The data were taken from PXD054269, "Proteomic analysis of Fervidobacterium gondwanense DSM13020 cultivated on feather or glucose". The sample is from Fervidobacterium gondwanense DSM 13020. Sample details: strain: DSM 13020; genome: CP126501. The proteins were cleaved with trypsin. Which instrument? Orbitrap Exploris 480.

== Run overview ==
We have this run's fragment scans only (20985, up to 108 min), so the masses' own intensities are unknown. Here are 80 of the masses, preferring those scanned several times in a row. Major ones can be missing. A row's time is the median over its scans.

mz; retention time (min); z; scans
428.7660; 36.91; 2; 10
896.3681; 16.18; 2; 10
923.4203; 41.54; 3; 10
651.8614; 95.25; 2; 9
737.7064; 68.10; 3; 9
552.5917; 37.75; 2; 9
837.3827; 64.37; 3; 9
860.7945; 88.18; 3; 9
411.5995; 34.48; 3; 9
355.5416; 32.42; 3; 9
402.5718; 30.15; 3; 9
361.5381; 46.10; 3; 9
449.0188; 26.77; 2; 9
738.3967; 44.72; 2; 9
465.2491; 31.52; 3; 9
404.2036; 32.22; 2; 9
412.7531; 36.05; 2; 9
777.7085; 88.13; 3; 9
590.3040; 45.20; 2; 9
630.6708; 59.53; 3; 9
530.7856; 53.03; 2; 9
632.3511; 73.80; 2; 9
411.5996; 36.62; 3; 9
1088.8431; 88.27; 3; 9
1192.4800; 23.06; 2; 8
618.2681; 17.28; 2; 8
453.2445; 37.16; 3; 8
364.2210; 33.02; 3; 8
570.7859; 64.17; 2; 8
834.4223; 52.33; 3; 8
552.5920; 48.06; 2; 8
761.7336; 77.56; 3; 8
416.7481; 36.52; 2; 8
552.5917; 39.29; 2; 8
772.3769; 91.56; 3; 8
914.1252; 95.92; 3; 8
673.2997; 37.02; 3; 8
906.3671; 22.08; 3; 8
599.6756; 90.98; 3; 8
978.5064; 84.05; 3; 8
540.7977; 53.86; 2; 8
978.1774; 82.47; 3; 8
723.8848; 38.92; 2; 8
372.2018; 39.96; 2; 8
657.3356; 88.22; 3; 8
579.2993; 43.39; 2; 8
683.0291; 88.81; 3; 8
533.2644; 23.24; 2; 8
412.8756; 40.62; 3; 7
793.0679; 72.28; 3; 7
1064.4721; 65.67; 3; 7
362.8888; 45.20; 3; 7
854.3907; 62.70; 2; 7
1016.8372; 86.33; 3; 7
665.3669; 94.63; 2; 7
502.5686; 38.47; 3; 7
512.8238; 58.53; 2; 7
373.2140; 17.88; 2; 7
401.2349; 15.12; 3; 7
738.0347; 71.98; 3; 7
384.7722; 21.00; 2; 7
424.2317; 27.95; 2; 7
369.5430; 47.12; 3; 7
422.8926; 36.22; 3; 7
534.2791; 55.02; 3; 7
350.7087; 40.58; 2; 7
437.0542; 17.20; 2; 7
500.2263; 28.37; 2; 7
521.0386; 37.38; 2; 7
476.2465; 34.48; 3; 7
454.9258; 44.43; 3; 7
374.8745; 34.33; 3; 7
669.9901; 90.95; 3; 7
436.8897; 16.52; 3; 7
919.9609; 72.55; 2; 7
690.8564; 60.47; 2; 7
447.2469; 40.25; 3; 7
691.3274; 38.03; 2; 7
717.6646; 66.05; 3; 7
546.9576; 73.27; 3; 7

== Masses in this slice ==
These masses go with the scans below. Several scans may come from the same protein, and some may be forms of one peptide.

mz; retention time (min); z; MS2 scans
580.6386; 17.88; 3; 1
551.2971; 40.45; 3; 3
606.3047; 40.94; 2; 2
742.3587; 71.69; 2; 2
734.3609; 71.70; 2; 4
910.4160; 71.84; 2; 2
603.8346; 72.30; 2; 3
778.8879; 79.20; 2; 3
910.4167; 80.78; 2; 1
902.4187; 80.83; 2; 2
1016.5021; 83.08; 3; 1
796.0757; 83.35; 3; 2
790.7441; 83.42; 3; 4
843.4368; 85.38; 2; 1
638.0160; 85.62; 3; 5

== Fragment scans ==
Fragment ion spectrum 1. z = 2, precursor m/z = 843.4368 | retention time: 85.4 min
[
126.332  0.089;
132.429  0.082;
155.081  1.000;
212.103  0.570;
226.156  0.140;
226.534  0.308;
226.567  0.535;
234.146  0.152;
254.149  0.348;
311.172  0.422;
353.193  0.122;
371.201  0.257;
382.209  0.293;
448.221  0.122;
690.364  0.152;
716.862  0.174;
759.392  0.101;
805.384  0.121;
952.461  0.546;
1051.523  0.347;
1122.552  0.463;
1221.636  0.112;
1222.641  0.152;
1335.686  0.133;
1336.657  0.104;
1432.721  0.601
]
Peak identities: 234.15 -> y2 +SK, 371.20 -> y3 +H, 690.36 -> y6 +TAF, 805.38 -> y7 +D, 952.46 -> y8 +F, 1051.52 -> y9 +V, 1122.55 -> y10 +A, 1221.64 -> y11 +V, 1335.69 -> y12 +N, 1432.72 -> y13 +P, 716.86 -> y13^2, 155.08 -> b2 +PG, 254.15 -> b3 +V, 353.19 -> y3-H2O, 448.22 -> b5-NH3, 226.16 -> a3, 212.10 -> PN internal, 311.17 -> VPN internal, 382.21 -> PNVA internal, 1222.64 -> y11+i
Possible identities: {"PGVPNVAVFDTAFHSK": 0.99}

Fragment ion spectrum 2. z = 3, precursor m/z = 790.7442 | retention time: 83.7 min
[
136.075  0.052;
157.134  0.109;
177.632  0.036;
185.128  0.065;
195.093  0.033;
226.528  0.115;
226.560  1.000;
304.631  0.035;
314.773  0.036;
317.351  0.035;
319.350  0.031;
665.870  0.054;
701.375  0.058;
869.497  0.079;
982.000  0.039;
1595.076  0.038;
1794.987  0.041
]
Peak identities: 869.50 -> y8, 665.87 -> y12^2, 701.38 -> y13^2 +A, 185.13 -> b2 +AL, 157.13 -> a2, 136.08 -> Imm-Y
Possible identities: {"ALEEYSYLAPLHNPPNIMGIK": 0.60}

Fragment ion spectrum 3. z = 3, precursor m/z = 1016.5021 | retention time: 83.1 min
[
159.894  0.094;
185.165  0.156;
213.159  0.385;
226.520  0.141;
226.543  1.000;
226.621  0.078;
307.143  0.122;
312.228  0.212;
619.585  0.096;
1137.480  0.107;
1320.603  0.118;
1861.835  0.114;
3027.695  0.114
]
Peak identities: 307.14 -> y2 +C(+57.02)K, 213.16 -> b2 +VL, 312.23 -> b3 +V, 185.17 -> a2
Possible identities: {"VLVVNC(+57.02)GSSSIKYQFLDMETEQVLC(+57.02)K": 0.60}

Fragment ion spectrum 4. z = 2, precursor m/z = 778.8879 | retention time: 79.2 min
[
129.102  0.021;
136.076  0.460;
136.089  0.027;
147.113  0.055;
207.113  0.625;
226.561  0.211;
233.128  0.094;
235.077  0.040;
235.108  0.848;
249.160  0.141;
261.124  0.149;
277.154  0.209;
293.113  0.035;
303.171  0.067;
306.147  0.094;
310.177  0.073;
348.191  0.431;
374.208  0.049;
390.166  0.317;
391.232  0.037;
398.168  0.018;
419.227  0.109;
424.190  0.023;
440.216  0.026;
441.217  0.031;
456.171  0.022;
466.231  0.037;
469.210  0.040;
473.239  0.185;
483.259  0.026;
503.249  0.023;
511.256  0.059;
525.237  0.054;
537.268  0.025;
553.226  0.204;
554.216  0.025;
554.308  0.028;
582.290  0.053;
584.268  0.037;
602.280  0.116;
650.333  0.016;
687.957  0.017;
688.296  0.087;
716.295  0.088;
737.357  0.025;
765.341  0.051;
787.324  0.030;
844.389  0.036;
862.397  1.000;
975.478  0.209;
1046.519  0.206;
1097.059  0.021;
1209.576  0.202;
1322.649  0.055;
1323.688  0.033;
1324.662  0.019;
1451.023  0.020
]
Peak identities: 147.11 -> y1 +K, 310.18 -> y2 +Y, 473.24 -> y3 +Y, 602.28 -> y4 +E, 765.34 -> y5 +Y, 862.40 -> y6 +P, 975.48 -> y7 +I, 1046.52 -> y8 +A, 1209.58 -> y9 +Y, 1322.65 -> y10 +L, 235.11 -> b2 +AY, 348.19 -> b3 +L, 511.26 -> b4 +Y, 582.29 -> b5 +A, 129.10 -> y1-H2O, 584.27 -> y4-H2O, 844.39 -> y6-H2O, 207.11 -> a2, 483.26 -> a4, 233.13 -> PY-CO internal, 249.16 -> YL-CO internal, 261.12 -> PY internal, 277.15 -> YL internal, 293.11 -> YE internal, 374.21 -> IPY internal, 390.17 -> PYE internal, 440.22 -> YLY internal, 503.25 -> IPYE internal, 553.23 -> PYEY internal, 716.30 -> PYEYY internal, 136.08 -> Imm-Y
Possible identities: {"AYLYAIPYEYYK": 0.99}

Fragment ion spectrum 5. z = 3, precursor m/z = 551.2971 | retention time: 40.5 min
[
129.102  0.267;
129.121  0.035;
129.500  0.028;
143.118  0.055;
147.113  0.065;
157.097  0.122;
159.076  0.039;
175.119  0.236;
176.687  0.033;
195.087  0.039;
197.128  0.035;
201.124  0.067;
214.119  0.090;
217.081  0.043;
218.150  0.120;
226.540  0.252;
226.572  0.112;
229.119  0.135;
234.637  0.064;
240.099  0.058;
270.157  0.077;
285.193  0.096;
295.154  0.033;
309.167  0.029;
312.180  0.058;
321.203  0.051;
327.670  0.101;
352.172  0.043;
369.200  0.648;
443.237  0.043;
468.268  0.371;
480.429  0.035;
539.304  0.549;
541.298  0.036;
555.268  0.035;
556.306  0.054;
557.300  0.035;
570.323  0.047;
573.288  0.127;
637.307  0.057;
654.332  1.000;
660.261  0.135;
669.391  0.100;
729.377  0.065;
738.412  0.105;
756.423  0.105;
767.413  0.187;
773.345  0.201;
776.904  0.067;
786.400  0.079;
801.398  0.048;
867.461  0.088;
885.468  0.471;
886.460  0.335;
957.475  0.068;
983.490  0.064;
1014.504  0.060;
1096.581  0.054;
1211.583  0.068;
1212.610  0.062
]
Peak identities: 175.12 -> y1 +R, 312.18 -> y2 +H, 369.20 -> y3 +G, 468.27 -> y4 +V, 234.64 -> y4^2, 539.30 -> y5 +A, 270.16 -> y5^2, 654.33 -> y6 +D, 327.67 -> y6^2, 767.41 -> y7 +I, 983.49 -> y9 +SE, 1096.58 -> y10 +L, 776.90 -> y15^2, 157.10 -> b2 +VG, 214.12 -> b3 +G, 556.31 -> b6 +VKD, 669.39 -> b7 +L, 756.42 -> b8 +S, 885.47 -> b9 +E, 443.24 -> b9^2, 557.30 -> b11^2 +ID, 295.15 -> y2-NH3, 352.17 -> y3-NH3, 637.31 -> y6-NH3, 738.41 -> b8-H2O, 867.46 -> b9-H2O, 129.10 -> a2, 195.09 -> GH internal, 201.12 -> LS internal, 217.08 -> SE internal, 229.12 -> DL internal, 285.19 -> GVK internal
Possible identities: {"VGGVKDLSEIDAVGHR": 0.99}

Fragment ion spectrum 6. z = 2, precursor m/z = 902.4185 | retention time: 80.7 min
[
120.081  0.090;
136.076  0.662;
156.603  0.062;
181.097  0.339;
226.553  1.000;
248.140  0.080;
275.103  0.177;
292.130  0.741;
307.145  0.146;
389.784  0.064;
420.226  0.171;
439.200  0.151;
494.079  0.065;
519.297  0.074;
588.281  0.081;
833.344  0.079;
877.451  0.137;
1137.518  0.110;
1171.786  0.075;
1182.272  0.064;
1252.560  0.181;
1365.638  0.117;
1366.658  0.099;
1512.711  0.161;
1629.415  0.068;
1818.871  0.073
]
Peak identities: 307.15 -> y2 +C(+57.02)K, 420.23 -> y3 +L, 519.30 -> y4 +V, 877.45 -> y7 +TEQ, 1137.52 -> y9 +ME, 1252.56 -> y10 +D, 1365.64 -> y11 +L, 1512.71 -> y12 +F, 292.13 -> b2 +YQ, 439.20 -> b3 +F, 275.10 -> b2-NH3, 120.08 -> Imm-F, 136.08 -> Imm-Y
Possible identities: {"YQFLDMETEQVLC(+57.02)K": 0.99}

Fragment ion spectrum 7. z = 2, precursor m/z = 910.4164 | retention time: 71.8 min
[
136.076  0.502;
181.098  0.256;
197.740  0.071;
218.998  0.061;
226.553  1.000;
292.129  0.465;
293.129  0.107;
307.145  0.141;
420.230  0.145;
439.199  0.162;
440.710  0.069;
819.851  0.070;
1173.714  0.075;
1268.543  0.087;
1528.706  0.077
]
Compared with scan 6, the neutral mass is about 16.00 Da heavier. Shared peaks include that scan's b2, b3, y2 and y3. Shifted by that mass: that scan's y10 to 1268.54, y12 to 1528.71.
Peak identities: 307.15 -> y2 +C(+57.02)K, 420.23 -> y3 +L, 1268.54 -> y10, 1528.71 -> y12 +FL, 292.13 -> b2 +YQ, 439.20 -> b3 +F, 136.08 -> Imm-Y
Possible identities: {"YQFLDM(+15.99)ETEQVLC(+57.02)K": 0.90}

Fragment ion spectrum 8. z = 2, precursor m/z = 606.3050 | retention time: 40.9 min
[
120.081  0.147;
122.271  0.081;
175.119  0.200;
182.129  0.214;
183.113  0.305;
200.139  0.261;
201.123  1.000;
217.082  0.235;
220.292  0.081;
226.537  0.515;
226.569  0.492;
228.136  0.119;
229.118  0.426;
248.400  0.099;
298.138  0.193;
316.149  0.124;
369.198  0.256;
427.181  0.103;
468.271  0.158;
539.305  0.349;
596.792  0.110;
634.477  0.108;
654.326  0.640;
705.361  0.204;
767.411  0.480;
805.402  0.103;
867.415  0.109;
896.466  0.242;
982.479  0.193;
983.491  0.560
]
Compared with scan 5, the neutral mass is about 440.27 Da lighter. Shared peaks include that scan's y1, y3, y4, y5, y6, y7 and y9. Shifted by that mass: that scan's b7 to 229.12 (b2 here), b8 to 316.15 (b3 here).
Peak identities: 175.12 -> y1 +R, 369.20 -> y3 +GH, 468.27 -> y4 +V, 539.31 -> y5 +A, 654.33 -> y6 +D, 767.41 -> y7 +I, 896.47 -> y8 +E, 983.49 -> y9 +S, 229.12 -> b2 +DL, 316.15 -> b3 +S, 298.14 -> b3-H2O, 427.18 -> b4-H2O, 201.12 -> a2, 217.08 -> SE internal, 228.14 -> AVG internal
Possible identities: {"DLSEIDAVGHR": 0.99}

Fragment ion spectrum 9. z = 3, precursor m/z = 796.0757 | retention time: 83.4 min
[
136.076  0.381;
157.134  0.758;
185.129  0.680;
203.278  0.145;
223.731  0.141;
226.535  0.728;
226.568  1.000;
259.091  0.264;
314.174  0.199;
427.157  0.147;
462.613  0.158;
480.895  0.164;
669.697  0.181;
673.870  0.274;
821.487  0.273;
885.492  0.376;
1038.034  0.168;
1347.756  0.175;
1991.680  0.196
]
Peak identities: 885.49 -> y8, 673.87 -> y12^2, 185.13 -> b2 +AL, 314.17 -> b3 +E, 821.49 -> y8-CH4SO, 157.13 -> a2, 259.09 -> EE internal, 136.08 -> Imm-Y
Possible identities: {"ALEEYSYLAPLHNPPNIM(+15.99)GIK": 0.60}

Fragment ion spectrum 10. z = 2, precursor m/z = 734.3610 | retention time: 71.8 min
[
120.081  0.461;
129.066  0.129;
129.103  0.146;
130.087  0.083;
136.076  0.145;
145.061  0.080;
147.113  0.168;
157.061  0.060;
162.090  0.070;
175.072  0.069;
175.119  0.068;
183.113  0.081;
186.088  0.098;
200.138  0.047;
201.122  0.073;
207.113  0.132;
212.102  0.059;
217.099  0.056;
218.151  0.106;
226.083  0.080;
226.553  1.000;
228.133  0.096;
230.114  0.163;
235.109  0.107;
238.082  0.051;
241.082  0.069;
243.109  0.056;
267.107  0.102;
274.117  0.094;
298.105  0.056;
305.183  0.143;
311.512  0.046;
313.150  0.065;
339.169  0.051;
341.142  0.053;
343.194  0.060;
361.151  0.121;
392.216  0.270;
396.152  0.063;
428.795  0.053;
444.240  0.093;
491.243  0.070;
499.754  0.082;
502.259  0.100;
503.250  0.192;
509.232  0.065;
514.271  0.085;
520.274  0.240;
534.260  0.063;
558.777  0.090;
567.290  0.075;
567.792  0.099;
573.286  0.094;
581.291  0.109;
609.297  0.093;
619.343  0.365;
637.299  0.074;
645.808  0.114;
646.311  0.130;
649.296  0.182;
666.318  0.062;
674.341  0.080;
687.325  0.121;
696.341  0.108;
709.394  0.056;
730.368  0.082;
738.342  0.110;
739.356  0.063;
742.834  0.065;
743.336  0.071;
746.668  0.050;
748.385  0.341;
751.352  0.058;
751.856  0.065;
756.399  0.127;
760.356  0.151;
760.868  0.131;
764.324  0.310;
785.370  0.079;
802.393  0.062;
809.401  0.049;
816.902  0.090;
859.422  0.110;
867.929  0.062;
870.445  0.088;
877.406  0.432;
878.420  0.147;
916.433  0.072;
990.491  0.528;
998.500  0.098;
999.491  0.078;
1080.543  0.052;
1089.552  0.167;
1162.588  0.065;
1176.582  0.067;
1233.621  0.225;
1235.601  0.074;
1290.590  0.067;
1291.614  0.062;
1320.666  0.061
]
Peak identities: 175.12 -> y1 +R, 534.26 -> y4 +EVM, 649.30 -> y5 +D, 764.32 -> y6 +D, 877.41 -> y7 +I, 990.49 -> y8 +L, 1089.55 -> y9 +V, 1176.58 -> y10 +S, 1233.62 -> y11 +G, 1320.67 -> y12 +S, 235.11 -> b2 +FS, 217.10 -> b2-H2O, 274.12 -> b3-H2O, 361.15 -> b4-H2O, 916.43 -> b9-H2O, 207.11 -> a2, 120.08 -> Imm-F
Possible identities: {"FSGSVLIDDEVMR": 0.99}

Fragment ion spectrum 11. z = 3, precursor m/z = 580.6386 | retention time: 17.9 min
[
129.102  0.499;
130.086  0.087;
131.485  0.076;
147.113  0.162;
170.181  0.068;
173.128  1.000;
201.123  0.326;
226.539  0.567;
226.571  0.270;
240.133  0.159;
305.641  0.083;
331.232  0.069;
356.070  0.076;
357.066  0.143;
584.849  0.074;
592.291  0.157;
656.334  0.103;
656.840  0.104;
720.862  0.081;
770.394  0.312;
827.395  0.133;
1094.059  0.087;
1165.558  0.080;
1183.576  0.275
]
Peak identities: 147.11 -> y1 +K, 331.23 -> y3 +AL, 827.40 -> y7, 1183.58 -> y10 +PMK, 592.29 -> y10^2, 656.33 -> y11^2 +K, 720.86 -> y12^2 +E, 770.39 -> y13^2 +V, 201.12 -> b2 +TV, 129.10 -> y1-H2O, 130.09 -> y1-NH3, 1165.56 -> y10-H2O, 173.13 -> a2, 656.84 -> y11^2+i
Possible identities: {"TVVEKPMKDHEDALK": 0.99}

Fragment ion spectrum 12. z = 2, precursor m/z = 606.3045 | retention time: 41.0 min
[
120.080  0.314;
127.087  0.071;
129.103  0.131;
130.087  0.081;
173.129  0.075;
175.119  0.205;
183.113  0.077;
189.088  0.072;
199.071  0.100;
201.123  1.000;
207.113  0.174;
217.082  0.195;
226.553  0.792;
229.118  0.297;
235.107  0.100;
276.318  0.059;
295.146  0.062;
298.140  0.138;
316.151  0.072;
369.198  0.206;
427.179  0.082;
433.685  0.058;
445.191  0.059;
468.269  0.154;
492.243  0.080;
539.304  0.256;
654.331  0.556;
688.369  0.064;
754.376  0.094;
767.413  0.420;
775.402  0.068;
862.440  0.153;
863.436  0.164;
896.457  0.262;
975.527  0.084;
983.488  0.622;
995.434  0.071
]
The same precursor as scan 8 and at about the same time. Recurring here: scan 8's y1, y3, y4, y5, y6, y7, y8 and y9.
Peak identities: 175.12 -> y1 +R, 369.20 -> y3 +GH, 468.27 -> y4 +V, 539.30 -> y5 +A, 654.33 -> y6 +D, 767.41 -> y7 +I, 896.46 -> y8 +E, 983.49 -> y9 +S, 492.24 -> y9^2, 229.12 -> b2 +DL, 316.15 -> b3 +S, 445.19 -> b4 +E, 295.15 -> y2-NH3, 298.14 -> b3-H2O, 427.18 -> b4-H2O, 201.12 -> a2, 189.09 -> SE-CO internal, 199.07 -> SE-H2O internal, 217.08 -> SE internal
Possible identities: {"DLSEIDAVGHR": 0.99}

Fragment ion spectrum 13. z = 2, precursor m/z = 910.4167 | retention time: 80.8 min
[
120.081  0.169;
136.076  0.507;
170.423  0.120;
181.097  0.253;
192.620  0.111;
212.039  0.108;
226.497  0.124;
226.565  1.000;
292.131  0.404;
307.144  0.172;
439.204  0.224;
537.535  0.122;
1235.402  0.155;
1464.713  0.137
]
Same precursor as scan 7, but 9 min later. Recurring here: scan 7's b2, b3 and y2.
Peak identities: 307.14 -> y2 +C(+57.02)K, 292.13 -> b2 +YQ, 439.20 -> b3 +F, 1464.71 -> y12-CH4SO, 120.08 -> Imm-F, 136.08 -> Imm-Y
Possible identities: {"YQFLDM(+15.99)ETEQVLC(+57.02)K": 0.60}

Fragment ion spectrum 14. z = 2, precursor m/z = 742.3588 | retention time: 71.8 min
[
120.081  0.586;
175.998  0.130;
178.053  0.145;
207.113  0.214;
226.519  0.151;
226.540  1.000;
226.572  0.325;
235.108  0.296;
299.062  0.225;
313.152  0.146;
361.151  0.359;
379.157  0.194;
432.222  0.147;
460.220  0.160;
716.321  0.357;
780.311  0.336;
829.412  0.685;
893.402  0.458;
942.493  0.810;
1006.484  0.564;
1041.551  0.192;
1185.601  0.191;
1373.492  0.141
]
Against scan 10, the neutral mass is about 16.00 Da heavier. Recurring here: scan 10's b2. Moved by the same mass: scan 10's y6 to 780.31, y7 to 893.40, y8 to 1006.48.
Peak identities: 780.31 -> y6, 893.40 -> y7 +I, 1006.48 -> y8 +L, 235.11 -> b2 +FS, 379.16 -> b4 +GS, 716.32 -> y6-CH4SO, 1041.55 -> y9-CH4SO, 1185.60 -> y11-CH4SO, 361.15 -> b4-H2O, 460.22 -> b5-H2O, 207.11 -> a2, 120.08 -> Imm-F
Possible identities: {"FSGSVLIDDEVM(+15.99)R": 0.90}

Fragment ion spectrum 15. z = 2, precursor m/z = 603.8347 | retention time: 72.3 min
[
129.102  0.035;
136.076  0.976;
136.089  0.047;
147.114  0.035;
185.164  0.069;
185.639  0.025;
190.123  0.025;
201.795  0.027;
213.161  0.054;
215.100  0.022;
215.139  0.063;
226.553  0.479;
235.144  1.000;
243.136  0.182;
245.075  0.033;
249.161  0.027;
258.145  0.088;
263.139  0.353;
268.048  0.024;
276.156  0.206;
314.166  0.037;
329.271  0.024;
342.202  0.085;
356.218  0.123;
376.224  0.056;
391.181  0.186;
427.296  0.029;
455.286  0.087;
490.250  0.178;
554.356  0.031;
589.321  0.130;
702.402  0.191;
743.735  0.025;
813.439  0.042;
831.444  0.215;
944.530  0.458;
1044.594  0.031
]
Peak identities: 147.11 -> y1 +K, 276.16 -> y2 +E, 391.18 -> y3 +D, 490.25 -> y4 +V, 589.32 -> y5 +V, 702.40 -> y6 +L, 831.44 -> y7 +E, 944.53 -> y8 +L, 263.14 -> b2 +YV, 376.22 -> b3 +L, 129.10 -> y1-H2O, 258.15 -> y2-H2O, 813.44 -> y7-H2O, 235.14 -> a2, 185.16 -> VL-CO internal, 213.16 -> VL internal, 215.14 -> LE-CO internal, 243.14 -> LE internal, 245.08 -> DE internal, 342.20 -> VLE internal, 356.22 -> LEL internal, 455.29 -> VLEL internal, 136.08 -> Imm-Y
Possible identities: {"YVLELVVDEK": 0.99}

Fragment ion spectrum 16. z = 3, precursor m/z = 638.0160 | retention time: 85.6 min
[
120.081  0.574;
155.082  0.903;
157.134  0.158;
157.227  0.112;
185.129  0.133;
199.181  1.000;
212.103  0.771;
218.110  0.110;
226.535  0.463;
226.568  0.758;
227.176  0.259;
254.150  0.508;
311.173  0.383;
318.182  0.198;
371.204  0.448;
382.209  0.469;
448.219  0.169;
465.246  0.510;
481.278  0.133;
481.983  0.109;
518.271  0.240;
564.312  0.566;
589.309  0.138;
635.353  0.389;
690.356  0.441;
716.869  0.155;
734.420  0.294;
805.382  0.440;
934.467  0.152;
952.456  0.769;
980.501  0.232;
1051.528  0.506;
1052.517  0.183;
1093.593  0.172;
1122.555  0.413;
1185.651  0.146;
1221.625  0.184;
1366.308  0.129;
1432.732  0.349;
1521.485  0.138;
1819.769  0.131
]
Relative to scan 1, the neutral mass is about 226.17 Da heavier. Shared peaks include that scan's y6, y7, y8, y9, y10, y11, y13 and y13^2.
Peak identities: 371.20 -> y3 +HSK, 518.27 -> y4 +F, 589.31 -> y5 +A, 690.36 -> y6 +T, 805.38 -> y7 +D, 952.46 -> y8 +F, 1051.53 -> y9 +V, 1122.56 -> y10 +A, 1221.63 -> y11 +V, 1432.73 -> y13 +PN, 716.87 -> y13^2, 227.18 -> b2 +LL, 199.18 -> a2, 155.08 -> PG internal, 212.10 -> PN internal, 254.15 -> PGV internal, 311.17 -> VPN internal, 318.18 -> AVF internal, 382.21 -> PNVA internal, 465.25 -> PGVPN internal, 481.28 -> PNVAV internal, 564.31 -> PGVPNV internal, 120.08 -> Imm-F
Possible identities: {"LLPGVPNVAVFDTAFHSK": 0.99}

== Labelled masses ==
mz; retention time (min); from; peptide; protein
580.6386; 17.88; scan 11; TVVEKPMKDHEDALK; ackA
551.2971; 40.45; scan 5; VGGVKDLSEIDAVGHR; ackA
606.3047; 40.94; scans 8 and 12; DLSEIDAVGHR; ackA
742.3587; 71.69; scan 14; FSGSVLIDDEVM(+15.99)R; ackA
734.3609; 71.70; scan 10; FSGSVLIDDEVMR; ackA
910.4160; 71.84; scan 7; YQFLDM(+15.99)ETEQVLC(+57.02)K; ackA
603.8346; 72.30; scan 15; YVLELVVDEK; ackA
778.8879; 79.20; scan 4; AYLYAIPYEYYK; ackA
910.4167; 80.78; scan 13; YQFLDM(+15.99)ETEQVLC(+57.02)K (uncertain); ackA, if the peptide is right
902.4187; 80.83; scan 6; YQFLDMETEQVLC(+57.02)K; ackA
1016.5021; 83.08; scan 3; VLVVNC(+57.02)GSSSIKYQFLDMETEQVLC(+57.02)K (uncertain); ackA, if the peptide is right
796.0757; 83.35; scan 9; ALEEYSYLAPLHNPPNIM(+15.99)GIK (uncertain); ackA, if the peptide is right
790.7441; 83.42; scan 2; ALEEYSYLAPLHNPPNIMGIK (uncertain); ackA, if the peptide is right
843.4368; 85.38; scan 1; PGVPNVAVFDTAFHSK; ackA
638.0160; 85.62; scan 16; LLPGVPNVAVFDTAFHSK; ackA

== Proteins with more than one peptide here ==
- Scans 1, 4, 5, 6, 7, 8, 10, 11, 12, 14, 15 and 16: 9 peptides of Acetate kinase (ackA, A0A1M7TBT8). These scans cover residues 15-28, 50-90, 98-110, 136-153 and 158-169 of its 406 residues. Scans 2, 3, 9 and 13 may belong here too.